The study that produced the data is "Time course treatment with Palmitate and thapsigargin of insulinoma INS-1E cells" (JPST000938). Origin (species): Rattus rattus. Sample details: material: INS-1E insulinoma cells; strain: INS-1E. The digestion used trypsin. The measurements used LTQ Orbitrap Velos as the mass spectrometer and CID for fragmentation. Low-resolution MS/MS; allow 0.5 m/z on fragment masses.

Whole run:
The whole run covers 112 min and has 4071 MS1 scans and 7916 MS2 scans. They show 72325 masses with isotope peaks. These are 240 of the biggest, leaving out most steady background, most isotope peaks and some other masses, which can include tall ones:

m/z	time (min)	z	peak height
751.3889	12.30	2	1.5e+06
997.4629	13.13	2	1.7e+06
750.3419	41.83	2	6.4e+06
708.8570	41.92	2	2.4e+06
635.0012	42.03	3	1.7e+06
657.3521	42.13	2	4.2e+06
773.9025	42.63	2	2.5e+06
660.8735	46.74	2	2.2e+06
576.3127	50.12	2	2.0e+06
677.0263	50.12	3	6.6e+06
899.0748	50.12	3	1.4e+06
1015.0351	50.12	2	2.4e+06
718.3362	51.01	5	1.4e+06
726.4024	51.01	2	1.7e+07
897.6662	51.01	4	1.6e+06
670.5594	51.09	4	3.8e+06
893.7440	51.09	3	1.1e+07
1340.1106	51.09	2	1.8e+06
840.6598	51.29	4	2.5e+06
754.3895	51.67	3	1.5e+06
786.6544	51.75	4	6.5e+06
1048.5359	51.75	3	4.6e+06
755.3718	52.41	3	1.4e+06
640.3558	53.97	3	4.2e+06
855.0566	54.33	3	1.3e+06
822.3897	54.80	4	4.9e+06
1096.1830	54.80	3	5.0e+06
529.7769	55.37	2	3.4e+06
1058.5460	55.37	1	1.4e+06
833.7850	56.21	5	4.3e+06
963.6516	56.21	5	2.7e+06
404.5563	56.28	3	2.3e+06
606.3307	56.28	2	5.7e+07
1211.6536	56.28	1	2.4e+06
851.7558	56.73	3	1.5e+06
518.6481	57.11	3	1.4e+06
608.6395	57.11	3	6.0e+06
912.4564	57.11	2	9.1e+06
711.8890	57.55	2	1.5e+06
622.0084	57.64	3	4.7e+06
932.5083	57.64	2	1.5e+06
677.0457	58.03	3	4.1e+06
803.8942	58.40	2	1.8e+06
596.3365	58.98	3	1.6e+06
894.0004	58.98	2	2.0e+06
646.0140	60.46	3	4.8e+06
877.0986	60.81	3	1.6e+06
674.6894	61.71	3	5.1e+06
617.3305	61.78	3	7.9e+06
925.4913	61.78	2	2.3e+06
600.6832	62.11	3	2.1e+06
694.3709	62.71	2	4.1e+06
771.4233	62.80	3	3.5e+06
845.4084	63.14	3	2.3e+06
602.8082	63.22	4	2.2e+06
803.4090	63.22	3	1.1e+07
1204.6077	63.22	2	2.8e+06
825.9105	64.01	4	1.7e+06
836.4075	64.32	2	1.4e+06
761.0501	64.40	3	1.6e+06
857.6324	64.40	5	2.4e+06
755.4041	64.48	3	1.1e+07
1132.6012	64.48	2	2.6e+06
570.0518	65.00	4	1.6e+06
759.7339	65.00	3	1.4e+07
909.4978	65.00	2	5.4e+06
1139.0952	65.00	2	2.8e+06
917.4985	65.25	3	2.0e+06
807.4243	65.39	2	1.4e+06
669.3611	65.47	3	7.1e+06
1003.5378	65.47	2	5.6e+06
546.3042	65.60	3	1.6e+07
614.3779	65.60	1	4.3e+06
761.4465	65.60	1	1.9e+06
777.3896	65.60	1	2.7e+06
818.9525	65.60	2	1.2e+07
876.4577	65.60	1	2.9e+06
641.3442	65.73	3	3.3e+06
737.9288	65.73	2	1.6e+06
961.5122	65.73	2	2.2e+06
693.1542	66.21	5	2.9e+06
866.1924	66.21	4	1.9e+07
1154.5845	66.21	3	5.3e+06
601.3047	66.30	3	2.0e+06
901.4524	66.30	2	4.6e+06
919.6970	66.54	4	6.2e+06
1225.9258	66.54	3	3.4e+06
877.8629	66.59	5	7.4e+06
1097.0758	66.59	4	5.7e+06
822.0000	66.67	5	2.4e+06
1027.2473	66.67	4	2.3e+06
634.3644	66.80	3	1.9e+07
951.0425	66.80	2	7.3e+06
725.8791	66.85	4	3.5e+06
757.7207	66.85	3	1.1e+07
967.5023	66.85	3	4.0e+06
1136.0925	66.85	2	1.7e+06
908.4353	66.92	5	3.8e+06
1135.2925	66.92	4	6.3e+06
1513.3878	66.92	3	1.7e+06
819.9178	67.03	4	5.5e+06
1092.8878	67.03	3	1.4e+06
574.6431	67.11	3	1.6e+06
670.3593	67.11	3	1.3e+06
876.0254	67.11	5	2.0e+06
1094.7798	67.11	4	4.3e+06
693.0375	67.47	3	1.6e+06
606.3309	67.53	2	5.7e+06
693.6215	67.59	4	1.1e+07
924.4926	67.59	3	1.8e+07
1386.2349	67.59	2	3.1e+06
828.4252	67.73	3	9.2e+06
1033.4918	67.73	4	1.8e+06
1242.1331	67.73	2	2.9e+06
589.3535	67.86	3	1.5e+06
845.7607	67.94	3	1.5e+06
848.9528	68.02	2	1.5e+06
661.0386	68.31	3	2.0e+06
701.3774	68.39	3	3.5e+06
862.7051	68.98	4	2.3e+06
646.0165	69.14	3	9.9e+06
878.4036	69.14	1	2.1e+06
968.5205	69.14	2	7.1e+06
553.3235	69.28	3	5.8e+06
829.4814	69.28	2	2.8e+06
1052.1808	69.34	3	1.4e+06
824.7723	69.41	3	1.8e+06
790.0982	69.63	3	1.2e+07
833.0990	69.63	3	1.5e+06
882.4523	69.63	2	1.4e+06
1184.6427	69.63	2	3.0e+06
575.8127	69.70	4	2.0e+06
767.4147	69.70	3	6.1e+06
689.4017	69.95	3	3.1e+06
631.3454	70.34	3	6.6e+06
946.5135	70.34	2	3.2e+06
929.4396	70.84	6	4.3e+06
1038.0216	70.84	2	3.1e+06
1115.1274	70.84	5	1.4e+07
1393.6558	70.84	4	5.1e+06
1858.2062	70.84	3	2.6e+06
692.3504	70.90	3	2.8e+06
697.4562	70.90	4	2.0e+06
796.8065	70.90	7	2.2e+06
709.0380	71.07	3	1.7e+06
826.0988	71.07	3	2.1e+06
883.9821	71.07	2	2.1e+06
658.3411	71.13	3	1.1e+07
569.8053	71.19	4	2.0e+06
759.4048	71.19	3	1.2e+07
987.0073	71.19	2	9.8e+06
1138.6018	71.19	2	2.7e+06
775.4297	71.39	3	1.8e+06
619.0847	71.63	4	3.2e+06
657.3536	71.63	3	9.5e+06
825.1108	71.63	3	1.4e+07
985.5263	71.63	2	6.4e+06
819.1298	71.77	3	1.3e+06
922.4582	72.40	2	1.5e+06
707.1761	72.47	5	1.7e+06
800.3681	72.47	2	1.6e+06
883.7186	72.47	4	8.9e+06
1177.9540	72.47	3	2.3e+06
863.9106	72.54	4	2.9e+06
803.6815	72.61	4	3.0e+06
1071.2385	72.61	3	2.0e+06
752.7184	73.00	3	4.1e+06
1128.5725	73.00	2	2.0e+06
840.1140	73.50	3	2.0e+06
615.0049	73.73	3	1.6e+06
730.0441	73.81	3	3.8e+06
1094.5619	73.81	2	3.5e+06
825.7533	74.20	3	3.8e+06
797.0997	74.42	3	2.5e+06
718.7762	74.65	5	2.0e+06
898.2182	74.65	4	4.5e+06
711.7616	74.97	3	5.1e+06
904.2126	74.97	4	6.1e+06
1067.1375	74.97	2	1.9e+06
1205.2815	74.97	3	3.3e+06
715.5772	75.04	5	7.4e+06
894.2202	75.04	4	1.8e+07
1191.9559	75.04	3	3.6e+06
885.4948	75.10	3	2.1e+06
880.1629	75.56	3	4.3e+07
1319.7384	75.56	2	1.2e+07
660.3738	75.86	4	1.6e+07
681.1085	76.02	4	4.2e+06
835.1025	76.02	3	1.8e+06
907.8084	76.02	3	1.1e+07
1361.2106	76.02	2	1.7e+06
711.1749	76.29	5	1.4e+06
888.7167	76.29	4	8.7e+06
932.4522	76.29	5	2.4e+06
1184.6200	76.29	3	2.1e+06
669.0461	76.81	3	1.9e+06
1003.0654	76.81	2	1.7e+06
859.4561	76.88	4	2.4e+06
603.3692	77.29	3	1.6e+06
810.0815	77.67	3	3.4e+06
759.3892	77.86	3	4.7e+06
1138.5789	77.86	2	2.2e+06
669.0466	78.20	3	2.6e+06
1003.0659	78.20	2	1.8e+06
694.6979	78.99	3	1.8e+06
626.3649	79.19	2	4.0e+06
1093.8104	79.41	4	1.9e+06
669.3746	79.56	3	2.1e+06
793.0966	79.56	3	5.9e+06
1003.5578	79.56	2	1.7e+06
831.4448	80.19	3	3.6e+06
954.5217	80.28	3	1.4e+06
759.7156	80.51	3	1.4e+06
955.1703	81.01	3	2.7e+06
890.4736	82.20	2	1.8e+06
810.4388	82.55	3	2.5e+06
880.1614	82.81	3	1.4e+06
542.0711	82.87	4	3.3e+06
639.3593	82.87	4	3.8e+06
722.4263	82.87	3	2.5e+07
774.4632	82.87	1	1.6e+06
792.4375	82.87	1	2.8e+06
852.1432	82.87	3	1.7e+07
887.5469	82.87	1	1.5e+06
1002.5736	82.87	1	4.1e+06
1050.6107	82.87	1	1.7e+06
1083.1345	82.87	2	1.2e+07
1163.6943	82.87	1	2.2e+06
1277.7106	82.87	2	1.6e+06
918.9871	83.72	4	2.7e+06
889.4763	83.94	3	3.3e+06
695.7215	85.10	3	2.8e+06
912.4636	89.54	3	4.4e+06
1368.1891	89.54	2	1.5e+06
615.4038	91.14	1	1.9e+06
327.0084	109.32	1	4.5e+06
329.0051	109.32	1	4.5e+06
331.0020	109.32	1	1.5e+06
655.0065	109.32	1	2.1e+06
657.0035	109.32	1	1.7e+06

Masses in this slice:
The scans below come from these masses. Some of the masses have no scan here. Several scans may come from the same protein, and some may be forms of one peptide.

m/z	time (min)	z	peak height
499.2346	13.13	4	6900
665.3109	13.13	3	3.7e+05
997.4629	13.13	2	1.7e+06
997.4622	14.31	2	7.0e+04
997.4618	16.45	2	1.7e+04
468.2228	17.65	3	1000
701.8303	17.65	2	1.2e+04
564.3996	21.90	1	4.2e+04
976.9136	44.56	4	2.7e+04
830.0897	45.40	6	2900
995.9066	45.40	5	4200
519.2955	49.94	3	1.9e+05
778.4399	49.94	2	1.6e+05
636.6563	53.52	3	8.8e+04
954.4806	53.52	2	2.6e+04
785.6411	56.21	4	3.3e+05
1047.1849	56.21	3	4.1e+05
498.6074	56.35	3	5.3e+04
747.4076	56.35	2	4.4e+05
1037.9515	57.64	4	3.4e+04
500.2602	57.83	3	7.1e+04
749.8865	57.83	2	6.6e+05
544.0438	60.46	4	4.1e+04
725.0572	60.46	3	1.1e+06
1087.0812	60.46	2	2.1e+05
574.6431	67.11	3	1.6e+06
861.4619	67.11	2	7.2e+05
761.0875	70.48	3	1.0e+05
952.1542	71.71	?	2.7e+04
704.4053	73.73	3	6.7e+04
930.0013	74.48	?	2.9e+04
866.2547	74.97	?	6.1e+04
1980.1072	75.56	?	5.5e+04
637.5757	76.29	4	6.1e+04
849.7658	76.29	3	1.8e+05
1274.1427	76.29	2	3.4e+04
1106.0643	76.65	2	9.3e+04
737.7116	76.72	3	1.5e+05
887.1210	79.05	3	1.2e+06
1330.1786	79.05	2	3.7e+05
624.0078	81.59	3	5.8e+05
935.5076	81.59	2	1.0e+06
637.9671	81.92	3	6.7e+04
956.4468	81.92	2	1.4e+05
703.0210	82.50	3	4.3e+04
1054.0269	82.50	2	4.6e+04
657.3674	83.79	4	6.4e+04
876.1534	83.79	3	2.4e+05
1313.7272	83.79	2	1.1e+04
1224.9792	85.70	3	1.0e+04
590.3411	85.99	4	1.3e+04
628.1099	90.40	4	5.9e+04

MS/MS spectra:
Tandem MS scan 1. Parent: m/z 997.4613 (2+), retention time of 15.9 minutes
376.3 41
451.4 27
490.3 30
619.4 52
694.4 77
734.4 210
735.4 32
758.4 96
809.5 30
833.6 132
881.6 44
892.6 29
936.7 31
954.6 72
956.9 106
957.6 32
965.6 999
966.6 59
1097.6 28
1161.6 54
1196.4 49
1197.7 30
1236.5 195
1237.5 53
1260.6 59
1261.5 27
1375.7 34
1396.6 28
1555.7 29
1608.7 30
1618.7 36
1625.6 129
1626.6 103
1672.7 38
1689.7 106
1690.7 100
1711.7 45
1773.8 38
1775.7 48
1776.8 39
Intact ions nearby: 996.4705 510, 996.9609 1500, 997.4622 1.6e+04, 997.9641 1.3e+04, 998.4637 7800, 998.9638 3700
Annotation:
451.4,y1
758.4,y3
1161.6,y6
1260.6,y7
1375.7,y8
1618.7,y10
376.3,b1
490.3,b2
619.4,b3
734.4,b4
833.6,b5
1236.5,b8
1396.6,b9
965.6,a6
735.4,b4 13C
1237.5,b8 13C
1261.5,y7 13C
Best candidate: [iTRAQ8plex]-ANEDVC[Carbamidomethyl]QDC[Carbamidomethyl]M[Oxidation]K[iTRAQ8plex]
Probability: 0.99

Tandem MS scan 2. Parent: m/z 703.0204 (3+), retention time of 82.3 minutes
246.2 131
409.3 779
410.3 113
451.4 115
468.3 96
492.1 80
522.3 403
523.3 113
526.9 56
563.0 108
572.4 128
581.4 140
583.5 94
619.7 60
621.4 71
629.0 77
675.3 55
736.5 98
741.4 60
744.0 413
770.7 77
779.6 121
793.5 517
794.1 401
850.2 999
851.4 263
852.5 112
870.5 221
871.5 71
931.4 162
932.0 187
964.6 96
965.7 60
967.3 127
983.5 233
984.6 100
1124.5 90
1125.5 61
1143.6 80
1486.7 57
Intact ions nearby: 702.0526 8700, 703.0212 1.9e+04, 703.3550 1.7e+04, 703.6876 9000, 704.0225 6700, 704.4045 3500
Annotation:
246.2,y2
409.3,y3
522.3,y4
621.4,y5
736.5,y6
964.6,y8
1124.5,y9
563.0,y9++
468.3,b1
581.4,b2
741.4,b3
870.5,b4
983.5,b5
1143.6,b6
572.4,b6++
629.0,b7++
1486.7,b9
744.0,b9++
793.5,b10++
850.2,b11++
931.4,b12++
967.3,b13++
410.3,y3 13C
523.3,y4 13C
871.5,b4 13C
965.7,y8 13C
984.6,b5 13C
Best candidate: [iTRAQ8plex]-YLC[Carbamidomethyl]ELC[Carbamidomethyl]LDDVLYAR
Probability: 0.99

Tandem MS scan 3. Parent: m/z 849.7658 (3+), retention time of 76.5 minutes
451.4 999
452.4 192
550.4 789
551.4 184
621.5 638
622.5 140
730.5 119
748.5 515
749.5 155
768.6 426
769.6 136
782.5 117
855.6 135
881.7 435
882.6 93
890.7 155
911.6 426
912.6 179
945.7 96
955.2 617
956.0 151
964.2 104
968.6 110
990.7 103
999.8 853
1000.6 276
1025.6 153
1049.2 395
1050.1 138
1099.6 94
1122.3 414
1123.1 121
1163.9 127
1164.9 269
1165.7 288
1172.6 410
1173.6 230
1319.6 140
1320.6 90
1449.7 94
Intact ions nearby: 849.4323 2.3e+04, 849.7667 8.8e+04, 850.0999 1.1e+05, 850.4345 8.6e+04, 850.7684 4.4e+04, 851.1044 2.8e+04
Annotation:
451.4,y1
550.4,y2
621.5,y3
768.6,y4
855.6,y5
1099.6,y7
748.5,b5
911.6,b6
968.6,b7
1025.6,b8
1172.6,b9
1319.6,b10
782.5,b12++
890.7,b14++
964.2,b15++
999.8,b16++
1049.2,b17++
730.5,b5-H2O
881.7,b14-H2O++
955.2,b15-H2O++
990.7,b16-H2O++
452.4,y1 13C
551.4,y2 13C
622.5,y3 13C
749.5,b5 13C
769.6,y4 13C
912.6,b6 13C
1173.6,b9 13C
1320.6,b10 13C
Best candidate: [iTRAQ8plex]-GGESIYGGFFEDESFAVK[iTRAQ8plex]
Probability: 0.99

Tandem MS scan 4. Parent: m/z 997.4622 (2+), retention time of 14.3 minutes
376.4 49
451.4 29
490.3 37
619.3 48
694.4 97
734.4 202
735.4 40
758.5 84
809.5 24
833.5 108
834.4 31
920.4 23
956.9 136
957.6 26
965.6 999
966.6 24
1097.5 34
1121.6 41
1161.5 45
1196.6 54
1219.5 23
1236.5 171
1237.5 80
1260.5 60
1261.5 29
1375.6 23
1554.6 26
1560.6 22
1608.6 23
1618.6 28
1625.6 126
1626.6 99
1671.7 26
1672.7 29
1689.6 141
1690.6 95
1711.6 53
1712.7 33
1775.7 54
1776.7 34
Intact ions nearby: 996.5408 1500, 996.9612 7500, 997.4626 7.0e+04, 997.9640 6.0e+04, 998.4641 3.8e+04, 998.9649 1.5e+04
The same precursor as scan 1, but 2 min earlier. The peaks in common include that scan's b5, b8, y1, y3, y6, y7, y8 and y10.
Annotation:
451.4,y1
758.5,y3
1161.5,y6
1260.5,y7
1375.6,y8
1618.6,y10
376.4,b1
490.3,b2
619.3,b3
734.4,b4
833.5,b5
1121.6,b7
1236.5,b8
1219.5,b8-NH3
965.6,a6
735.4,b4 13C
834.4,b5 13C
1237.5,b8 13C
1261.5,y7 13C
Best candidate: [iTRAQ8plex]-ANEDVC[Carbamidomethyl]QDC[Carbamidomethyl]M[Oxidation]K[iTRAQ8plex]
Probability: 0.99

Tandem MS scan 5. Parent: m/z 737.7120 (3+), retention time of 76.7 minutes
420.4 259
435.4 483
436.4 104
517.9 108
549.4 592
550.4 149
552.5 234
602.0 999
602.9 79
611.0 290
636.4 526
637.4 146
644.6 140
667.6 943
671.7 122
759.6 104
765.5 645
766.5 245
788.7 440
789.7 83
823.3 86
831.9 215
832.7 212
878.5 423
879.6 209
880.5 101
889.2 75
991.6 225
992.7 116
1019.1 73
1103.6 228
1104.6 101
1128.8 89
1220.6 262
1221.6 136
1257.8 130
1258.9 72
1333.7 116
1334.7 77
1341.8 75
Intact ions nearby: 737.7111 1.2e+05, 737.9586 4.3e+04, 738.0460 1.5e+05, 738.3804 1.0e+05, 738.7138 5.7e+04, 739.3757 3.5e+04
Annotation:
435.4,y3
549.4,y4
636.4,y5
765.5,y6
878.5,y7
991.6,y8
420.4,b1
759.6,b4
517.9,b6++
1220.6,b8
611.0,b8++
1333.7,b9
667.6,b9++
788.7,b11++
831.9,b12++
889.2,b13++
1019.1,b15++
1103.6,b7-H2O
602.0,b8-H2O++
823.3,b12-H2O++
436.4,y3 13C
550.4,y4 13C
637.4,y5 13C
766.5,y6 13C
879.6,y7 13C
992.7,y8 13C
1104.6,b7-H2O 13C
1221.6,b8 13C
1334.7,b9 13C
Best candidate: [iTRAQ8plex]-DPELW[Dioxidation]GSVLLESNPYR
Probability: 0.85

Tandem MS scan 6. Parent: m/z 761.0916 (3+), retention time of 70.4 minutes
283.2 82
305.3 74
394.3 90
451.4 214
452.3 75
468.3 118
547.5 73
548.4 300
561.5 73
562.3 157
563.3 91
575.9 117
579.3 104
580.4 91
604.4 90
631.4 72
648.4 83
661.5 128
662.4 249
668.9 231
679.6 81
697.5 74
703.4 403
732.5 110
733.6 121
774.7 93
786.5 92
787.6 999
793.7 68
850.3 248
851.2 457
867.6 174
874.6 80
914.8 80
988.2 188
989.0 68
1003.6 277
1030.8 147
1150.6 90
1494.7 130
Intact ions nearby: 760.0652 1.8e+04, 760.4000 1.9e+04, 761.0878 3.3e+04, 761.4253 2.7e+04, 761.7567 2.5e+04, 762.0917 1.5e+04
Annotation:
451.4,y1
548.4,y2
787.6,y5
394.3,y5++
547.5,b2
662.4,b3
874.6,b5
1003.6,b6
1150.6,b7
575.9,b7++
604.4,b8++
668.9,b9++
1494.7,b11
867.6,b14++
703.4,b10-H2O++
452.3,y1 13C
Best candidate: [iTRAQ8plex]-EIDVLEFGESAPAAPK[iTRAQ8plex]
Probability: 0.99

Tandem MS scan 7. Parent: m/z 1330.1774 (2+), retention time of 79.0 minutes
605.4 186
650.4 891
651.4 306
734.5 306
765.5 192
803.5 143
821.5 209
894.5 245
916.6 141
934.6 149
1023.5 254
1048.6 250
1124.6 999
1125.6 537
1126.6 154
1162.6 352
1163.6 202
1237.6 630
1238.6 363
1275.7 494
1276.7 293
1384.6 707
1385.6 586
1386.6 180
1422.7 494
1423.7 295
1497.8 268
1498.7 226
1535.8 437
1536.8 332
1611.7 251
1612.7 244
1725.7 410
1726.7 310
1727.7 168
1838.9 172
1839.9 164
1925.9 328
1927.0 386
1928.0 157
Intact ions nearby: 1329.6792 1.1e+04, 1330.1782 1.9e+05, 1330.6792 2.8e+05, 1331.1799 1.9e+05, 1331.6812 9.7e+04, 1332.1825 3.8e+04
Annotation:
650.4,y5
765.5,y6
894.5,y7
1023.5,y8
1124.6,y9
1237.6,y10
1384.6,y11
1497.8,y12
1611.7,y13
1725.7,y14
1838.9,y15
1925.9,y16
605.4,b3
734.5,b4
821.5,b5
934.6,b6
1048.6,b7
1162.6,b8
1275.7,b9
1422.7,b10
1535.8,b11
803.5,b5-H2O
916.6,b6-H2O
651.4,y5 13C
1125.6,y9 13C
1163.6,b8 13C
1238.6,y10 13C
1276.7,b9 13C
1385.6,y11 13C
1423.7,b10 13C
1498.7,y12 13C
1536.8,b11 13C
1612.7,y13 13C
1726.7,y14 13C
1839.9,y15 13C
1927.0,y16 13C
Best candidate: [iTRAQ8plex]-SVNESLNNLFITEEDYQALR
Probability: 0.99

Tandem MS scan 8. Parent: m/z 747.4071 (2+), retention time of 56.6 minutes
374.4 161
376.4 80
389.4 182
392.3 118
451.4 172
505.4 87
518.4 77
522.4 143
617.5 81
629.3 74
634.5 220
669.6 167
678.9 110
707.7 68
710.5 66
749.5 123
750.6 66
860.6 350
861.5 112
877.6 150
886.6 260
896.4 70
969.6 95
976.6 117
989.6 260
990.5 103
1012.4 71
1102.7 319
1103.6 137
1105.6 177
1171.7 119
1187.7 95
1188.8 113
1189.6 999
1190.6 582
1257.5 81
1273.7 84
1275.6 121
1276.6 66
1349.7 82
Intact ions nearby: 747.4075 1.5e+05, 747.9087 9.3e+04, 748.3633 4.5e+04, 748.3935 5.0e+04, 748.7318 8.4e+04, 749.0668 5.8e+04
Annotation:
389.4,y3
518.4,y4
617.5,y5
860.6,y7
989.6,y8
1102.7,y9
392.3,b1
505.4,b2
634.5,b3
749.5,b4
877.6,b5
976.6,b6
1105.6,b7
1189.6,b8-NH3
750.6,b4 13C
861.5,y7 13C
990.5,y8 13C
1103.6,y9 13C
1190.6,b8-NH3 13C
Best candidate: [iTRAQ8plex]-SLEDQVETLR
Probability: 0.99

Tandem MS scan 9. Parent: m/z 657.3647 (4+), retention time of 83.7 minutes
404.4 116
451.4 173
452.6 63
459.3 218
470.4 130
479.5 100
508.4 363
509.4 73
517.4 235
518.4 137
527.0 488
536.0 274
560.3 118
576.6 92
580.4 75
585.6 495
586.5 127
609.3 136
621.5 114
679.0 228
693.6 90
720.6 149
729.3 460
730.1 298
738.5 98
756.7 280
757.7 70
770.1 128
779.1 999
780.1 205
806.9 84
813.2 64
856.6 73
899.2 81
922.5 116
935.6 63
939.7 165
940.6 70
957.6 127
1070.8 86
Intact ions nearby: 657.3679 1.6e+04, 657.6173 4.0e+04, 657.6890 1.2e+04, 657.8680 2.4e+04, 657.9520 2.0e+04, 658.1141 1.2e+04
Annotation:
451.4,y1
508.4,y2
609.3,y3
738.5,y4
621.5,y9++
679.0,y10++
779.1,y12++
404.4,b1
517.4,b2
856.6,b5
957.6,b6
479.5,b6++
1070.8,b7
536.0,b7++
693.6,b10++
770.1,y12-H2O++
939.7,b6-H2O
813.2,b13-H2O++
585.6,b8++ or y8++
729.3,y11++ or b11++
509.4,y2 13C
940.6,b6-H2O 13C
Best candidate: [iTRAQ8plex]-VLPLETLVTDAGEVM[Oxidation]ETGK[iTRAQ8plex]
Probability: 0.99

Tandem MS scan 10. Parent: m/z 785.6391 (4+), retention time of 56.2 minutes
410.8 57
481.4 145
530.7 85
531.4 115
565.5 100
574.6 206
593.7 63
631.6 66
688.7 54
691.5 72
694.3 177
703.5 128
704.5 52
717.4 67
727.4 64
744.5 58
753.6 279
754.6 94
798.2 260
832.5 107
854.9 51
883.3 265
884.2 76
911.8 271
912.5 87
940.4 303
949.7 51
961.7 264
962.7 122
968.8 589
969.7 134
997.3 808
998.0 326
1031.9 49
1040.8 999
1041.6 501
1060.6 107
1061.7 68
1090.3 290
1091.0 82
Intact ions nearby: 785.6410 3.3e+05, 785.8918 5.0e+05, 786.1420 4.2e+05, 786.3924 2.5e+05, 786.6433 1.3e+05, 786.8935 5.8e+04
Annotation:
798.2,y13++
883.3,y15++
911.8,y16++
940.4,y17++
968.8,y18++
997.3,y19++
1040.8,y20++
694.3,y20+++
1090.3,y21++
727.4,y21+++
703.5,b3
832.5,b4
961.7,b5
481.4,b5++
1060.6,b6
574.6,b7++
631.6,b9++
704.5,b3 13C
962.7,b5 13C
1061.7,b6 13C
Best candidate: [Acetyl]-VEK[iTRAQ8plex]EEVSGGGGGISEEEAAQYDRQIR
Probability: 0.90

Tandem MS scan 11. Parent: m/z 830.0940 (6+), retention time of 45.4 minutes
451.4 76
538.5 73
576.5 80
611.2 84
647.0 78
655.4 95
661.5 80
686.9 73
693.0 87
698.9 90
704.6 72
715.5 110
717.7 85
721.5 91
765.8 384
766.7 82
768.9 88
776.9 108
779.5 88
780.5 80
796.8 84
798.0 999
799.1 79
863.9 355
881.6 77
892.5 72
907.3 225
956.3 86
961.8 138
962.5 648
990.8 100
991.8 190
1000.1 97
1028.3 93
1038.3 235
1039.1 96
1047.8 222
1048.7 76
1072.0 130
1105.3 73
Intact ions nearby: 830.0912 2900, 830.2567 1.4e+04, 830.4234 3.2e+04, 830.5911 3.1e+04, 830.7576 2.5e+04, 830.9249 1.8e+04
Annotation:
451.4,y1
779.5,y8++
863.9,y10++
907.3,y11++
1028.3,y13++
647.0,b7++
704.6,b8++
1047.8,b14++
Best candidate: [iTRAQ8plex]-GK[iTRAQ8plex]QAEVADQQTTDLPAENGETENQSPASEEEK[iTRAQ8plex]EAK[iTRAQ8plex]
Probability: 0.90

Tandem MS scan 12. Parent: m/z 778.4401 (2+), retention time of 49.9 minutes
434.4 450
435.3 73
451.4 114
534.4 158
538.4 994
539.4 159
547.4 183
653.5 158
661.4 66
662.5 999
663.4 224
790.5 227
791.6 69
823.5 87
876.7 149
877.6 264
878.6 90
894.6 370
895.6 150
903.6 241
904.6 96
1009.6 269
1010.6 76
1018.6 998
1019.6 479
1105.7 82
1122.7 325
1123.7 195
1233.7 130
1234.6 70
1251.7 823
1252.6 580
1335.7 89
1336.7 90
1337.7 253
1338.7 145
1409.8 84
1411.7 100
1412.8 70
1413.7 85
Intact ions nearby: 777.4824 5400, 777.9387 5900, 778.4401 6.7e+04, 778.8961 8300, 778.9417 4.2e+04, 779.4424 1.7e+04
Annotation:
451.4,y1
538.4,y2
653.5,y3
894.6,y5
1009.6,y6
1122.7,y7
434.4,b1
547.4,b2
662.5,b3
790.5,b4
903.6,b5
1018.6,b6
1105.7,b7
876.7,y5-H2O
877.6,y5-NH3
435.3,b1 13C
539.4,y2 13C
663.4,b3 13C
791.6,b4 13C
878.6,y5-NH3 13C
895.6,y5 13C
904.6,b5 13C
1010.6,y6 13C
1019.6,b6 13C
1123.7,y7 13C
Best candidate: [iTRAQ8plex]-ELDQLDSK[iTRAQ8plex]
Probability: 0.99

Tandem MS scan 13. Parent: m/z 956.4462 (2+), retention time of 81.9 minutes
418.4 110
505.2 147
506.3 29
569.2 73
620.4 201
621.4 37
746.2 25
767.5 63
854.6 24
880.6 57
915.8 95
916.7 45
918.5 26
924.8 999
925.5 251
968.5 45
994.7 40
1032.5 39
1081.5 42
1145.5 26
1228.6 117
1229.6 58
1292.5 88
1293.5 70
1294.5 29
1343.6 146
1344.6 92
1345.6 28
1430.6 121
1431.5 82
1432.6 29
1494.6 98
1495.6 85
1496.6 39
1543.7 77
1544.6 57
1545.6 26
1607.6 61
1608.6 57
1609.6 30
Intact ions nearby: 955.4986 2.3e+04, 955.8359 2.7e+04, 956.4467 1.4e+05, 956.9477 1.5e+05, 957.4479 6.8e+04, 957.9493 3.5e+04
Annotation:
569.2,y4
918.5,y7
1032.5,y8
1145.5,y9
1292.5,y10
1494.6,y12
418.4,b1
505.2,b2
620.4,b3
767.5,b4
880.6,b5
994.7,b6
1081.5,b7
1228.6,b8
1343.6,b9
506.3,b2 13C
621.4,b3 13C
1229.6,b8 13C
1293.5,y10 13C
1344.6,b9 13C
1495.6,y12 13C
Best candidate: [iTRAQ8plex]-ISDFLNSFDM[Oxidation]SC[Carbamidomethyl]R
Probability: 0.99

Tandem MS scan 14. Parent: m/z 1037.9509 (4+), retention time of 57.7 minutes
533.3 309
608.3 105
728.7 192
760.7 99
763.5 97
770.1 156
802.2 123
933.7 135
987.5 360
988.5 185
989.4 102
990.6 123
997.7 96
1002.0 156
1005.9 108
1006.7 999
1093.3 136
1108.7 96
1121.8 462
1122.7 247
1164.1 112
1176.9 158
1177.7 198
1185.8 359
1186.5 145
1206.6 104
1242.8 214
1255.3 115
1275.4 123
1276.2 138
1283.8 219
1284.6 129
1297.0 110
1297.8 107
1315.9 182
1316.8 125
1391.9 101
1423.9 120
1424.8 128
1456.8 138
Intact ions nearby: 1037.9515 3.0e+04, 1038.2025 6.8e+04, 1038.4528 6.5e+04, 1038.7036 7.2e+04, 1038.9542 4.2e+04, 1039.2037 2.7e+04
Annotation:
608.3,y5
987.5,y8
933.7,y17++
1093.3,y20++
1121.8,y21++
1185.8,y22++
1315.9,y24++
1423.9,y26++
533.3,b2
760.7,b10++
1297.0,b32+++
1005.9,y18-H2O++
988.5,y8 13C
Best candidate: [iTRAQ8plex]-LDMM[Dioxidation]PHLETDM[Oxidation]IQGGVYGSGGGERYDSYEAC[Carbamidomethyl]DSR
Probability: 0.15
Runners-up: [iTRAQ8plex]-LDM[Dioxidation]MPHLETDM[Oxidation]IQGGVYGSGGGERYDSYEAC[Carbamidomethyl]DSR, 0.15; [iTRAQ8plex]-LDM[Dioxidation]M[Oxidation]PHLETDMIQGGVYGSGGGERYDSYEAC[Carbamidomethyl]DSR, 0.05

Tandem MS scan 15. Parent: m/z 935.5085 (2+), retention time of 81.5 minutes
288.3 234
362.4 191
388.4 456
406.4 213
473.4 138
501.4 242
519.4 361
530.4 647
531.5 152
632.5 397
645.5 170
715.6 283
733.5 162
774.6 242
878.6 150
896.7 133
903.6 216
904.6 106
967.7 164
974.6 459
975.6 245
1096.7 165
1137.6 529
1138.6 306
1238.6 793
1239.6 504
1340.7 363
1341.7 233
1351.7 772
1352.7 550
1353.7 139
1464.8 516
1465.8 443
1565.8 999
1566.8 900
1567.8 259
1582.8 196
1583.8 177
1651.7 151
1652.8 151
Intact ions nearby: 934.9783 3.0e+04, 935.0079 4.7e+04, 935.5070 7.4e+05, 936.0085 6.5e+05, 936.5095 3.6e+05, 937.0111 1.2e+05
Annotation:
288.3,y2
530.4,y4
645.5,y5
774.6,y6
903.6,y7
974.6,y8
1137.6,y9
1238.6,y10
1351.7,y11
1464.8,y12
406.4,b1
519.4,b2
632.5,b3
733.5,b4
896.7,b5
967.7,b6
1096.7,b7
1340.7,b9
1582.8,b11
501.4,b2-H2O
715.6,b4-H2O
878.6,b5-H2O
531.5,y4 13C
904.6,y7 13C
975.6,y8 13C
1138.6,y9 13C
1239.6,y10 13C
1341.7,b9 13C
1352.7,y11 13C
1465.8,y12 13C
1583.8,b11 13C
Best candidate: [iTRAQ8plex]-TILTYAEEDLELR
Probability: 0.99

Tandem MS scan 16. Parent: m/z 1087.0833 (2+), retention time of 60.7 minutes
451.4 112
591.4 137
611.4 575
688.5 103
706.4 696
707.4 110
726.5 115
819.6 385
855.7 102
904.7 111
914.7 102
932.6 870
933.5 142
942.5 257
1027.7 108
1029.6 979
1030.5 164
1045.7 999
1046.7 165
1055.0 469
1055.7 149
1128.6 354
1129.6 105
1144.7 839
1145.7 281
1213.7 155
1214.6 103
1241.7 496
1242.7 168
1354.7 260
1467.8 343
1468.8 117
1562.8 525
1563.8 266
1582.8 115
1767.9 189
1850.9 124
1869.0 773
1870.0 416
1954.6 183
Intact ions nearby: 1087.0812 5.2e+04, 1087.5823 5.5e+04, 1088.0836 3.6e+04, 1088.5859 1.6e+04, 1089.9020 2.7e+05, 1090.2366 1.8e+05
Annotation:
451.4,y1
611.4,y2
726.5,y3
942.5,y5
1029.6,y6
1128.6,y7
1241.7,y8
1354.7,y9
1467.8,y10
1582.8,y11
1767.9,y13
591.4,b3
706.4,b4
819.6,b5
932.6,b6
1045.7,b7
1144.7,b8
1562.8,b12
688.5,b4-H2O
914.7,b6-H2O
1027.7,b7-H2O
1213.7,b9-H2O
904.7,a6
707.4,b4 13C
933.5,b6 13C
1030.5,y6 13C
1046.7,b7 13C
1129.6,y7 13C
1145.7,b8 13C
1214.6,b9-H2O 13C
1242.7,y8 13C
1468.8,y10 13C
1563.8,b12 13C
Best candidate: [iTRAQ8plex]-TGQDLLLVSSEDC[Carbamidomethyl]K[iTRAQ8plex]
Probability: 0.99

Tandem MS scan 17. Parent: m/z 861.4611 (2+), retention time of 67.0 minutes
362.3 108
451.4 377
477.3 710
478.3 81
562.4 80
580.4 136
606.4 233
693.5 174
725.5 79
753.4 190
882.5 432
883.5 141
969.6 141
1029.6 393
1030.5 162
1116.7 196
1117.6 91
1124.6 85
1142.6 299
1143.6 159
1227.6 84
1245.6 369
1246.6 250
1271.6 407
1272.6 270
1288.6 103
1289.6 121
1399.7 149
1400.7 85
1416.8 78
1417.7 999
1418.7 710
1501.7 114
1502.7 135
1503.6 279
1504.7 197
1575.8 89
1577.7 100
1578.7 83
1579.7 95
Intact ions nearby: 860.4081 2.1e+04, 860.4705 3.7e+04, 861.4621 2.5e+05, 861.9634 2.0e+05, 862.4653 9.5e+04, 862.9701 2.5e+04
Annotation:
451.4,y1
580.4,y2
693.5,y3
969.6,y5
1116.7,y6
1245.6,y7
362.3,b1
477.3,b2
606.4,b3
753.4,b4
882.5,b5
1029.6,b6
1142.6,b7
1271.6,b8
562.4,y2-H2O
1124.6,b7-H2O
725.5,a4
478.3,b2 13C
883.5,b5 13C
1030.5,b6 13C
1117.6,y6 13C
1143.6,b7 13C
1246.6,y7 13C
1272.6,b8 13C
Best candidate: [iTRAQ8plex]-GDEFEFLEK[iTRAQ8plex]
Probability: 0.99

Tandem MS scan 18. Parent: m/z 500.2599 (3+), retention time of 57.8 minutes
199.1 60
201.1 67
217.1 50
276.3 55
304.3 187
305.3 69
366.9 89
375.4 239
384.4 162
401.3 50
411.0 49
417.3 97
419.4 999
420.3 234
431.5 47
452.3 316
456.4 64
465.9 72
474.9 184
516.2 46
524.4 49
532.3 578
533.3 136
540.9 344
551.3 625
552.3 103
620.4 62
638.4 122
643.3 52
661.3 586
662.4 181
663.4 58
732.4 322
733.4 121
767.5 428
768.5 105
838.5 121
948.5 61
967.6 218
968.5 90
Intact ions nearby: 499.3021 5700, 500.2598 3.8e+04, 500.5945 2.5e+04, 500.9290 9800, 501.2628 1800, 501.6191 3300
Annotation:
304.3,y2
532.3,y4
661.3,y5
732.4,y6
366.9,y6++
431.5,y7++
948.5,y8
474.9,y8++
524.4,y9++
452.3,b1
551.3,b2
638.4,b3
767.5,b4
384.4,b4++
838.5,b5
967.6,b6
540.9,b7++
401.3,y3-H2O
643.3,y5-H2O
465.9,y8-H2O++
620.4,b3-H2O
411.0,b5-H2O++
419.4,b5++ or y3
533.3,y4 13C
552.3,b2 13C
662.4,y5 13C
733.4,y6 13C
768.5,b4 13C
968.5,b6 13C
Best candidate: [iTRAQ8plex]-FVSEAELDER
Probability: 0.99

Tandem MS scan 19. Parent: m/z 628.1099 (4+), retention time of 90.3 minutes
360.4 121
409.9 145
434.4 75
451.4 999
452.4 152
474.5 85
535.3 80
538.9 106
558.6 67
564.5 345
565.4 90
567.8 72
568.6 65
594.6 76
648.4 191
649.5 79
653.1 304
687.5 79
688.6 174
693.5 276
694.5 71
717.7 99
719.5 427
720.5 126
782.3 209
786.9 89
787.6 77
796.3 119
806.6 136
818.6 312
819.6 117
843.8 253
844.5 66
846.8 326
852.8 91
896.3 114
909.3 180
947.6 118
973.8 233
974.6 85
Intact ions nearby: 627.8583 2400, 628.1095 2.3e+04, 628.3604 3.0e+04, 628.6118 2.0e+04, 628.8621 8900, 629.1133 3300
Annotation:
451.4,y1
564.5,y2
693.5,y3
806.6,y4
567.8,y7++
717.7,y10++
782.3,y11++
846.8,y12++
896.3,y13++
535.3,b2
648.4,b3
719.5,b4
360.4,b4++
818.6,b5
947.6,b6
474.5,b6++
538.9,b7++
688.6,b10++
796.3,b12++
852.8,b13++
909.3,b14++
973.8,b15++
843.8,b13-H2O++
653.1,y9++ or b9++
452.4,y1 13C
565.4,y2 13C
649.5,b3 13C
694.5,y3 13C
720.5,b4 13C
819.6,b5 13C
Best candidate: [iTRAQ8plex]-ETLAVEEEVAQSLLELK[iTRAQ8plex]
Probability: 0.99

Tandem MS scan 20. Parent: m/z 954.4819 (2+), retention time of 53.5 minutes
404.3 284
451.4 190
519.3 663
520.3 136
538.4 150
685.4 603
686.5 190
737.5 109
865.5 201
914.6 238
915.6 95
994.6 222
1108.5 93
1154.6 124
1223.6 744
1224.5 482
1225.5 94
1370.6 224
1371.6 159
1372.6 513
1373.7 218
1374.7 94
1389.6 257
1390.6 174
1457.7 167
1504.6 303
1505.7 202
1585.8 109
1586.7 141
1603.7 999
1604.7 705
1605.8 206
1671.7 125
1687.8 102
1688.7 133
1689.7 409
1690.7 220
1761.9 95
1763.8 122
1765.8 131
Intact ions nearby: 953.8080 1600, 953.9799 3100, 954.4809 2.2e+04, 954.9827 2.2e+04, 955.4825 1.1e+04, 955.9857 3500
Annotation:
451.4,y1
538.4,y2
685.4,y3
914.6,y5
1389.6,y8
1504.6,y9
404.3,b1
519.3,b2
737.5,b3
865.5,b4
994.6,b5
1108.5,b6
1223.6,b7
1370.6,b8
1457.7,b9
1154.6,y7-NH3
1372.6,y8-NH3
520.3,b2 13C
686.5,y3 13C
915.6,y5 13C
1224.5,b7 13C
1371.6,b8 13C
1373.7,y8-NH3 13C
1390.6,y8 13C
1505.7,y9 13C
Best candidate: [iTRAQ8plex]-VDW[Dioxidation]QENDFSK[iTRAQ8plex]
Probability: 0.90

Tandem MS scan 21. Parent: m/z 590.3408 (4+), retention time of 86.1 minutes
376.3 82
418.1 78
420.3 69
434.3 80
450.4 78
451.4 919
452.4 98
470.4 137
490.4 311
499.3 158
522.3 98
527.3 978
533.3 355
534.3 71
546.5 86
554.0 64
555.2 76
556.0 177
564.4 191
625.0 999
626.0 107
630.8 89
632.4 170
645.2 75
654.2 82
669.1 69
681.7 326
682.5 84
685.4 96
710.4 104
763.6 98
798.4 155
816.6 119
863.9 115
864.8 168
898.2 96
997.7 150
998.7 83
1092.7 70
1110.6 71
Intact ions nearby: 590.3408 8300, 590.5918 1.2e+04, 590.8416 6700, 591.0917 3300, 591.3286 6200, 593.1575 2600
Annotation:
451.4,y1
564.4,y2
470.4,y5++
527.3,y6++
625.0,y8++
681.7,y9++
863.9,y12++
434.3,b1
533.3,b2
632.4,b3
499.3,b6++
1110.6,b7
556.0,b7++
654.2,b9++
710.4,b10++
898.2,b13++
1092.7,b7-H2O
452.4,y1 13C
534.3,b2 13C
Best candidate: [iTRAQ8plex]-EVVDSYLPVILDM[Oxidation]IK[iTRAQ8plex]
Probability: 0.99

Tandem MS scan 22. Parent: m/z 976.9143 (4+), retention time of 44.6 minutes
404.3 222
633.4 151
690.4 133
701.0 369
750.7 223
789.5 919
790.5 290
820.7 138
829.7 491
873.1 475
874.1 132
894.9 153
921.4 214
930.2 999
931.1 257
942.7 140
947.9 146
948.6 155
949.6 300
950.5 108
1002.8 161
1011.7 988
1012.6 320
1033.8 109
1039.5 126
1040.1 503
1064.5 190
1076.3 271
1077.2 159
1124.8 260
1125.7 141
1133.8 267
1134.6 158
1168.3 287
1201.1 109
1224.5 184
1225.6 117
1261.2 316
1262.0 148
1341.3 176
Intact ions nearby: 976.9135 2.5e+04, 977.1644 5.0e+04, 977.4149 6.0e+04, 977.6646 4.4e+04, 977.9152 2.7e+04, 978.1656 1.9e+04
Annotation:
701.0,y8++
829.7,y11++
873.1,y12++
930.2,y13++
1011.7,y14++
1076.3,y15++
1133.8,y16++
1261.2,y19++
1341.3,y20++
947.9,y21+++
1039.5,y23+++
404.3,b1
633.4,b3
690.4,b4
789.5,b5
949.6,b6
1064.5,b7
1224.5,b8
942.7,b14++
1124.8,b17++ or y16-H2O++
790.5,b5 13C
950.5,b6 13C
1225.6,b8 13C
Best candidate: [iTRAQ8plex]-VNDGVC[Carbamidomethyl]DC[Carbamidomethyl]C[Carbamidomethyl]DGT[Dehydrated]DEYNSGTVC[Carbamidomethyl]ENTC[Carbamidomethyl]REK[iTRAQ8plex]
Probability: 0.35
Runners-up: [iTRAQ8plex]-VNDGVC[Carbamidomethyl]DC[Carbamidomethyl]C[Carbamidomethyl]D[Dehydrated]GTDEYNSGTVC[Carbamidomethyl]ENTC[Carbamidomethyl]REK[iTRAQ8plex], 0.30; [iTRAQ8plex]-VNDGVC[Carbamidomethyl]DC[Carbamidomethyl]C[Carbamidomethyl]DGTD[Dehydrated]EYNSGTVC[Carbamidomethyl]ENTC[Carbamidomethyl]REK[iTRAQ8plex], 0.15

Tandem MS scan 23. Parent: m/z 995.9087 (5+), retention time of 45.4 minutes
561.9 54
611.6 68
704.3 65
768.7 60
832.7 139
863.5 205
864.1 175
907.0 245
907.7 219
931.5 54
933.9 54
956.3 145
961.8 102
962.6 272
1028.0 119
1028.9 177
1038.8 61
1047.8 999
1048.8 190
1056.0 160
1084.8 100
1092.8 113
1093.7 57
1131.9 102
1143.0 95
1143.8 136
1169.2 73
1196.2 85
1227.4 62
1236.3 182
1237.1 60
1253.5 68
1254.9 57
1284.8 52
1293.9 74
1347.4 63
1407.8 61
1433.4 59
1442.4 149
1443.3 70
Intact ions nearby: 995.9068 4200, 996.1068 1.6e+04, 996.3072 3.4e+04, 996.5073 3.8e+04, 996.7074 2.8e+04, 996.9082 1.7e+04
The same neutral mass as scan 11, in a different charge state and at about the same time. Recurring here: that scan's b8++, b14++, y10++, y11++ and y13++.
Annotation:
863.5,y10++
907.0,y11++
1028.0,y13++
1092.8,y14++
1143.0,y15++
1236.3,y17++
961.8,y21+++
561.9,b5++
611.6,b6++
1407.8,b8
704.3,b8++
768.7,b9++
832.7,b10++
933.9,b12++
1047.8,b14++
1131.9,b16++
1196.2,b17++
1253.5,b18++
Best candidate: [iTRAQ8plex]-GK[iTRAQ8plex]QAEVADQQTTDLPAENGETENQSPASEEEK[iTRAQ8plex]EAK[iTRAQ8plex]
Probability: 0.90

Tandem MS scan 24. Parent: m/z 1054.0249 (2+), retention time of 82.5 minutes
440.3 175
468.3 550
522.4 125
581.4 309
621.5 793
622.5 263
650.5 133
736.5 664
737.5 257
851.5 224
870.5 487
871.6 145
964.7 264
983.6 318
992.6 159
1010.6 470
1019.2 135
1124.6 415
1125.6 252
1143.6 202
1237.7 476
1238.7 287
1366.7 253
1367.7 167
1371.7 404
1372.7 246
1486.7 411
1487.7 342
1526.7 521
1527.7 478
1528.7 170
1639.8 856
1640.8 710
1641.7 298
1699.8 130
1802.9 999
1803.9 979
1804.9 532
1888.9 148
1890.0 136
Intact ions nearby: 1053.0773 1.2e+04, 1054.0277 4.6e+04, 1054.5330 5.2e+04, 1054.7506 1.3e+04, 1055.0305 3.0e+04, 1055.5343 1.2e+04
The same neutral mass as scan 2, in a different charge state and at about the same time. Recurring here: scan 2's b5, b6, b9, y4, y5, y6, y8 and y9.
Annotation:
522.4,y4
621.5,y5
736.5,y6
851.5,y7
964.7,y8
1124.6,y9
1237.7,y10
1366.7,y11
1526.7,y12
1639.8,y13
468.3,b1
581.4,b2
870.5,b4
983.6,b5
1143.6,b6
1371.7,b8
1486.7,b9
440.3,a1
622.5,y5 13C
737.5,y6 13C
871.6,b4 13C
1367.7,y11 13C
1372.7,b8 13C
1487.7,b9 13C
1527.7,y12 13C
1640.8,y13 13C
Best candidate: [iTRAQ8plex]-YLC[Carbamidomethyl]ELC[Carbamidomethyl]LDDVLYAR
Probability: 0.99

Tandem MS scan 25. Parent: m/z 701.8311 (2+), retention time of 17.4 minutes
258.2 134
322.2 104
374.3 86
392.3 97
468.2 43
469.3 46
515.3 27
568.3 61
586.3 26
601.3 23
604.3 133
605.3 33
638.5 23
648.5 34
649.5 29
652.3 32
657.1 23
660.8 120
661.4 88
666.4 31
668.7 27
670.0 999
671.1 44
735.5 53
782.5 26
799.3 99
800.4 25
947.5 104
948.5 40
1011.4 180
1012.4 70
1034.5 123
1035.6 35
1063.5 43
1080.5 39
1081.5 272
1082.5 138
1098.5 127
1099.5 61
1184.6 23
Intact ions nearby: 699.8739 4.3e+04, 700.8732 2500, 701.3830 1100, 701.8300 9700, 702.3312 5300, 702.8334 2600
Annotation:
322.2,y2
799.3,y6
1011.4,y8
392.3,b1
604.3,b3
1081.5,b7
586.3,b3-H2O
1063.5,b7-H2O
605.3,b3 13C
800.4,y6 13C
1012.4,y8 13C
1082.5,b7 13C
Best candidate: [iTRAQ8plex]-SPDQFSDM[Oxidation]R
Probability: 0.99

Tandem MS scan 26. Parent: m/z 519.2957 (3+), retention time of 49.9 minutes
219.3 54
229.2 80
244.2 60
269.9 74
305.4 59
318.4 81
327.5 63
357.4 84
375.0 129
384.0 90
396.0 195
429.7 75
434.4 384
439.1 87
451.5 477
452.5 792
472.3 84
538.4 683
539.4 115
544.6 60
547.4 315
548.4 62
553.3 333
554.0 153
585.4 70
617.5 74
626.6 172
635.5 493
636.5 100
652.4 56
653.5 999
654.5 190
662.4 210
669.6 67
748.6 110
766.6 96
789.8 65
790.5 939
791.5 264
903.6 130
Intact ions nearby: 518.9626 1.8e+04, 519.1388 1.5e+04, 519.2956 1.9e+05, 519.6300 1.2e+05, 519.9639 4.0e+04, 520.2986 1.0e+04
Same neutral mass as scan 12, in a different charge state and at about the same time. Recurring here: scan 12's b1, b2, b3, b4, b5, y1, y2 and y3.
Annotation:
451.5,y1
538.4,y2
269.9,y2++
653.5,y3
327.5,y3++
766.6,y4
384.0,y4++
434.4,b1
547.4,b2
662.4,b3
790.5,b4
396.0,b4++
903.6,b5
452.5,b5++
553.3,b7++
635.5,y3-H2O
748.6,y4-H2O
375.0,y4-H2O++
439.1,y5-H2O++
544.6,b7-H2O++
539.4,y2 13C
548.4,b2 13C
654.5,y3 13C
791.5,b4 13C
Best candidate: [iTRAQ8plex]-ELDQLDSK[iTRAQ8plex]
Probability: 0.99

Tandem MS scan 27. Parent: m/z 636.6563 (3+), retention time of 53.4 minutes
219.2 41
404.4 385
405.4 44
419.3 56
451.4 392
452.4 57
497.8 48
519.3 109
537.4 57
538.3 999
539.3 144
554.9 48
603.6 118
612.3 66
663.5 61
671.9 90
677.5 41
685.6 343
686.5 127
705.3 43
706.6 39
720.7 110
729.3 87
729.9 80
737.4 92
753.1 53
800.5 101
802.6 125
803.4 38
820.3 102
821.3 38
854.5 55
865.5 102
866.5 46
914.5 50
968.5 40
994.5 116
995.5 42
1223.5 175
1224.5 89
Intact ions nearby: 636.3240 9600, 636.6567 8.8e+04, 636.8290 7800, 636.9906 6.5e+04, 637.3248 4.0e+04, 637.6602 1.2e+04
The same neutral mass as scan 20, in a different charge state and at about the same time. Recurring here: that scan's b3, b4, b5, b7, y1, y2, y3 and y5.
Annotation:
451.4,y1
538.3,y2
685.6,y3
800.5,y4
914.5,y5
753.1,y9++
404.4,b1
519.3,b2
737.4,b3
865.5,b4
994.5,b5
497.8,b5++
554.9,b6++
1223.5,b7
612.3,b7++
729.3,b9++
603.6,b7-H2O++
720.7,b9-H2O++
405.4,b1 13C
452.4,y1 13C
539.3,y2 13C
686.5,y3 13C
866.5,b4 13C
995.5,b5 13C
1224.5,b7 13C
Best candidate: [iTRAQ8plex]-VDW[Dioxidation]QENDFSK[iTRAQ8plex]
Probability: 0.90

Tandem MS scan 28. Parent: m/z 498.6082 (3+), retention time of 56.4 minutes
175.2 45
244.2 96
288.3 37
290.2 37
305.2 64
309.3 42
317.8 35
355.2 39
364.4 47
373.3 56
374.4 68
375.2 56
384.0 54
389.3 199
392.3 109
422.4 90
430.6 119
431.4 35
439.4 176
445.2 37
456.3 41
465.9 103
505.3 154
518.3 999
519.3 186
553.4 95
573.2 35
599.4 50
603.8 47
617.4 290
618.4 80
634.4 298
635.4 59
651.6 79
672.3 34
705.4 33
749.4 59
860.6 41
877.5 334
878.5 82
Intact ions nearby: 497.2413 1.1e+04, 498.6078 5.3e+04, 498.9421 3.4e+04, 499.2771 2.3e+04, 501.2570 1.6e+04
The same neutral mass as scan 8, at another charge and at about the same time. The peaks in common include that scan's b1, b2, b3, b4, b5, y3, y4 and y5.
Annotation:
175.2,y1
288.3,y2
389.3,y3
518.3,y4
617.4,y5
309.3,y5++
373.3,y6++
392.3,b1
505.3,b2
634.4,b3
749.4,b4
877.5,b5
439.4,b5++
553.4,b7++
603.8,b8++
599.4,y5-H2O
430.6,y7++ or b5-H2O++
519.3,y4 13C
618.4,y5 13C
635.4,b3 13C
878.5,b5 13C
Best candidate: [iTRAQ8plex]-SLEDQVETLR
Probability: 0.99

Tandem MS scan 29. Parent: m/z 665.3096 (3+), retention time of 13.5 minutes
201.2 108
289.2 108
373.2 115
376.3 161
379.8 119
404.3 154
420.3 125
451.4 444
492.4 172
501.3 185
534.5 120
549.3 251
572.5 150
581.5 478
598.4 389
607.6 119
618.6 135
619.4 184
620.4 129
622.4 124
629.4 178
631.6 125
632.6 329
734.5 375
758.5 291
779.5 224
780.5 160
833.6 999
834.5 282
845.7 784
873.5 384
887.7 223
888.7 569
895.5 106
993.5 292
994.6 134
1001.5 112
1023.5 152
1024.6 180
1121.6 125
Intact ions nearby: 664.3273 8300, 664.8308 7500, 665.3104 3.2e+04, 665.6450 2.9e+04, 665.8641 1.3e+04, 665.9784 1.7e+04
Same neutral mass as scan 1, in a different charge state, but 2 min earlier. The peaks in common include scan 1's b1, b4, b5, y1 and y3.
Annotation:
451.4,y1
598.4,y2
758.5,y3
379.8,y3++
873.5,y4
1001.5,y5
501.3,y5++
581.5,y6++
376.3,b1
734.5,b4
833.6,b5
993.5,b6
1121.6,b7
492.4,y5-H2O++
572.5,y6-H2O++
834.5,b5 13C
994.6,b6 13C
Best candidate: [iTRAQ8plex]-ANEDVC[Carbamidomethyl]QDC[Carbamidomethyl]M[Oxidation]K[iTRAQ8plex]
Probability: 0.99

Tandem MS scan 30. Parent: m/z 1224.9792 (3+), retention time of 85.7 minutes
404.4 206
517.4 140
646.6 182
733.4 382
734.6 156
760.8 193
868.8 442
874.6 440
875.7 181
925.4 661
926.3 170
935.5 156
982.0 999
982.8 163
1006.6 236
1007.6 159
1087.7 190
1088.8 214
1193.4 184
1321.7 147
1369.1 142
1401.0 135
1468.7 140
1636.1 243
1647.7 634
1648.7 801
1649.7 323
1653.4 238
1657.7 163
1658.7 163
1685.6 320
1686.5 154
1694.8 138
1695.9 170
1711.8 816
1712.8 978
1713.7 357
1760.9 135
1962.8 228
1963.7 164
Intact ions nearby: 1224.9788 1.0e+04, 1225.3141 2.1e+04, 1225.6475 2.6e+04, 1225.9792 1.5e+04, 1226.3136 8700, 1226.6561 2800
Annotation:
733.4,y6
935.5,y8
1006.6,y9
1711.8,y15
404.4,b1
517.4,b2
646.6,b3
874.6,b5
1087.7,b7
760.8,b8++
868.8,b10++
925.4,b11++
982.0,b12++
1694.8,y15-NH3
875.7,b5 13C
1007.6,y9 13C
1695.9,y15-NH3 13C
1712.8,y15 13C
Best candidate: [iTRAQ8plex]-VLELDNVK[iTRAQ8plex]SEIIPM[Oxidation]FSNLASDEQDSVR
Probability: 0.99

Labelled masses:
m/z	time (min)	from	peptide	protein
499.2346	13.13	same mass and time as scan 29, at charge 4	[iTRAQ8plex]-ANEDVC[Carbamidomethyl]QDC[Carbamidomethyl]M[Oxidation]K[iTRAQ8plex]	Psap
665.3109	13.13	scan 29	[iTRAQ8plex]-ANEDVC[Carbamidomethyl]QDC[Carbamidomethyl]M[Oxidation]K[iTRAQ8plex]	Psap
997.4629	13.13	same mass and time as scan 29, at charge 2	[iTRAQ8plex]-ANEDVC[Carbamidomethyl]QDC[Carbamidomethyl]M[Oxidation]K[iTRAQ8plex]	Psap
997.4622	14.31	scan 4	[iTRAQ8plex]-ANEDVC[Carbamidomethyl]QDC[Carbamidomethyl]M[Oxidation]K[iTRAQ8plex]	Psap
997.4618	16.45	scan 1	[iTRAQ8plex]-ANEDVC[Carbamidomethyl]QDC[Carbamidomethyl]M[Oxidation]K[iTRAQ8plex]	Psap
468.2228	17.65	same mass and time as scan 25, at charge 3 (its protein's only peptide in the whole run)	[iTRAQ8plex]-SPDQFSDM[Oxidation]R	Lmo7 (rests on one peptide)
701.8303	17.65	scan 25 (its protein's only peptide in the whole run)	[iTRAQ8plex]-SPDQFSDM[Oxidation]R	Lmo7 (rests on one peptide)
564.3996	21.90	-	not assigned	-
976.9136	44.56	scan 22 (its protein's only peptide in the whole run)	[iTRAQ8plex]-VNDGVC[Carbamidomethyl]DC[Carbamidomethyl]C[Carbamidomethyl]DGT[Dehydrated]DEYNSGTVC[Carbamidomethyl]ENTC[Carbamidomethyl]REK[iTRAQ8plex] (only a guess)	Prkcsh, if the peptide is right (rests on one peptide)
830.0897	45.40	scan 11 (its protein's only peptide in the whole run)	[iTRAQ8plex]-GK[iTRAQ8plex]QAEVADQQTTDLPAENGETENQSPASEEEK[iTRAQ8plex]EAK[iTRAQ8plex]	Hmgn1 (rests on one peptide)
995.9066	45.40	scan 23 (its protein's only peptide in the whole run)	[iTRAQ8plex]-GK[iTRAQ8plex]QAEVADQQTTDLPAENGETENQSPASEEEK[iTRAQ8plex]EAK[iTRAQ8plex]	Hmgn1 (rests on one peptide)
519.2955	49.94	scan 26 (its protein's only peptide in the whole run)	[iTRAQ8plex]-ELDQLDSK[iTRAQ8plex]	Pcf11 (rests on one peptide)
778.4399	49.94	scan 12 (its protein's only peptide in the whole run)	[iTRAQ8plex]-ELDQLDSK[iTRAQ8plex]	Pcf11 (rests on one peptide)
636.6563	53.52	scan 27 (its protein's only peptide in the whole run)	[iTRAQ8plex]-VDW[Dioxidation]QENDFSK[iTRAQ8plex]	Acaca (rests on one peptide)
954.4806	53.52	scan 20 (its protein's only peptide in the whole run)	[iTRAQ8plex]-VDW[Dioxidation]QENDFSK[iTRAQ8plex]	Acaca (rests on one peptide)
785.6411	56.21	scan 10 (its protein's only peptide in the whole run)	[Acetyl]-VEK[iTRAQ8plex]EEVSGGGGGISEEEAAQYDRQIR	Sae1 (rests on one peptide)
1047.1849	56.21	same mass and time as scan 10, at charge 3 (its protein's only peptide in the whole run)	[Acetyl]-VEK[iTRAQ8plex]EEVSGGGGGISEEEAAQYDRQIR	Sae1 (rests on one peptide)
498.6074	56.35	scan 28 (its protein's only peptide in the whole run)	[iTRAQ8plex]-SLEDQVETLR	Prkcsh (rests on one peptide)
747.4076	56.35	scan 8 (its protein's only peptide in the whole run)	[iTRAQ8plex]-SLEDQVETLR	Prkcsh (rests on one peptide)
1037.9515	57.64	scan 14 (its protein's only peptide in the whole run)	[iTRAQ8plex]-LDMM[Dioxidation]PHLETDM[Oxidation]IQGGVYGSGGGERYDSYEAC[Carbamidomethyl]DSR (only a guess)	Akap8l, if the peptide is right (rests on one peptide)
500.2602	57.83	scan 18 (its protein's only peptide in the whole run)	[iTRAQ8plex]-FVSEAELDER	Psme3ip1 (rests on one peptide)
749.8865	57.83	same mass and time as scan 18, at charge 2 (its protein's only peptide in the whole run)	[iTRAQ8plex]-FVSEAELDER	Psme3ip1 (rests on one peptide)
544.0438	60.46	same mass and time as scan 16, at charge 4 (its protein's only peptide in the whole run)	[iTRAQ8plex]-TGQDLLLVSSEDC[Carbamidomethyl]K[iTRAQ8plex]	Fam234a (rests on one peptide)
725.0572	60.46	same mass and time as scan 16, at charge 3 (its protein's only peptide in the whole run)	[iTRAQ8plex]-TGQDLLLVSSEDC[Carbamidomethyl]K[iTRAQ8plex]	Fam234a (rests on one peptide)
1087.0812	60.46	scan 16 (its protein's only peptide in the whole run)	[iTRAQ8plex]-TGQDLLLVSSEDC[Carbamidomethyl]K[iTRAQ8plex]	Fam234a (rests on one peptide)
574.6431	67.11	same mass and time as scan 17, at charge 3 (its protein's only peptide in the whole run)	[iTRAQ8plex]-GDEFEFLEK[iTRAQ8plex]	Trim25 (rests on one peptide)
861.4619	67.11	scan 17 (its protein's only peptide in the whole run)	[iTRAQ8plex]-GDEFEFLEK[iTRAQ8plex]	Trim25 (rests on one peptide)
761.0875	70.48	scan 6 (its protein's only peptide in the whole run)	[iTRAQ8plex]-EIDVLEFGESAPAAPK[iTRAQ8plex]	Palm (rests on one peptide)
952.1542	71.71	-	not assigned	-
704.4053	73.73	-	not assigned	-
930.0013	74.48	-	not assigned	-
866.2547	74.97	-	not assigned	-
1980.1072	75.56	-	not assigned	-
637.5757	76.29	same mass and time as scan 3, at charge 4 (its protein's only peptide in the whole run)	[iTRAQ8plex]-GGESIYGGFFEDESFAVK[iTRAQ8plex]	Ppig (rests on one peptide)
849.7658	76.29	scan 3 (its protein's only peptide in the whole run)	[iTRAQ8plex]-GGESIYGGFFEDESFAVK[iTRAQ8plex]	Ppig (rests on one peptide)
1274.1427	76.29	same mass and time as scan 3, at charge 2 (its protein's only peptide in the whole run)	[iTRAQ8plex]-GGESIYGGFFEDESFAVK[iTRAQ8plex]	Ppig (rests on one peptide)
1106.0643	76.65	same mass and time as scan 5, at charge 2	[iTRAQ8plex]-DPELW[Dioxidation]GSVLLESNPYR	Cltc
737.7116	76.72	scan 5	[iTRAQ8plex]-DPELW[Dioxidation]GSVLLESNPYR	Cltc
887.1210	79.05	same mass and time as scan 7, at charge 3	[iTRAQ8plex]-SVNESLNNLFITEEDYQALR	Cltc
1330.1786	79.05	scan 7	[iTRAQ8plex]-SVNESLNNLFITEEDYQALR	Cltc
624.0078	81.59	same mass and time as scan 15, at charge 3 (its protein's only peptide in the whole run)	[iTRAQ8plex]-TILTYAEEDLELR	Dock7 (rests on one peptide)
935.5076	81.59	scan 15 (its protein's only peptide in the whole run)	[iTRAQ8plex]-TILTYAEEDLELR	Dock7 (rests on one peptide)
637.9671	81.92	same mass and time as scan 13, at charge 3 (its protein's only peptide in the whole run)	[iTRAQ8plex]-ISDFLNSFDM[Oxidation]SC[Carbamidomethyl]R	Brk1 (rests on one peptide)
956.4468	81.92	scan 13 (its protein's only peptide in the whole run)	[iTRAQ8plex]-ISDFLNSFDM[Oxidation]SC[Carbamidomethyl]R	Brk1 (rests on one peptide)
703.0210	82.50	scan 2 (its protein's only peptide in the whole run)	[iTRAQ8plex]-YLC[Carbamidomethyl]ELC[Carbamidomethyl]LDDVLYAR	Dab2ip (rests on one peptide)
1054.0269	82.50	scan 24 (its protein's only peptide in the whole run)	[iTRAQ8plex]-YLC[Carbamidomethyl]ELC[Carbamidomethyl]LDDVLYAR	Dab2ip (rests on one peptide)
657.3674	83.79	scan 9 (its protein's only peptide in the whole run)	[iTRAQ8plex]-VLPLETLVTDAGEVM[Oxidation]ETGK[iTRAQ8plex]	Gcn1 (rests on one peptide)
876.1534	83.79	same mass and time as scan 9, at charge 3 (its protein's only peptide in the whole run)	[iTRAQ8plex]-VLPLETLVTDAGEVM[Oxidation]ETGK[iTRAQ8plex]	Gcn1 (rests on one peptide)
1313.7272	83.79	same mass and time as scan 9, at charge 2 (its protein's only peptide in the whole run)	[iTRAQ8plex]-VLPLETLVTDAGEVM[Oxidation]ETGK[iTRAQ8plex]	Gcn1 (rests on one peptide)
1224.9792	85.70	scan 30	[iTRAQ8plex]-VLELDNVK[iTRAQ8plex]SEIIPM[Oxidation]FSNLASDEQDSVR	Ppp2r1a
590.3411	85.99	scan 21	[iTRAQ8plex]-EVVDSYLPVILDM[Oxidation]IK[iTRAQ8plex]	Psap
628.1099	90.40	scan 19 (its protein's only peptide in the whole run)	[iTRAQ8plex]-ETLAVEEEVAQSLLELK[iTRAQ8plex]	Spc24 (rests on one peptide)

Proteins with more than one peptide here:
- Scans 1, 4, 21 and 29: 2 peptides of Prosaposin (Psap, P10960, Rattus norvegicus). These scans cover residues 108-122 and 192-202 of its 554 residues.
- Scans 5 and 7: 2 peptides of Clathrin heavy chain 1 (Cltc, P11442, Rattus norvegicus). These scans cover residues 952-967 and 1462-1481 of its 1675 residues.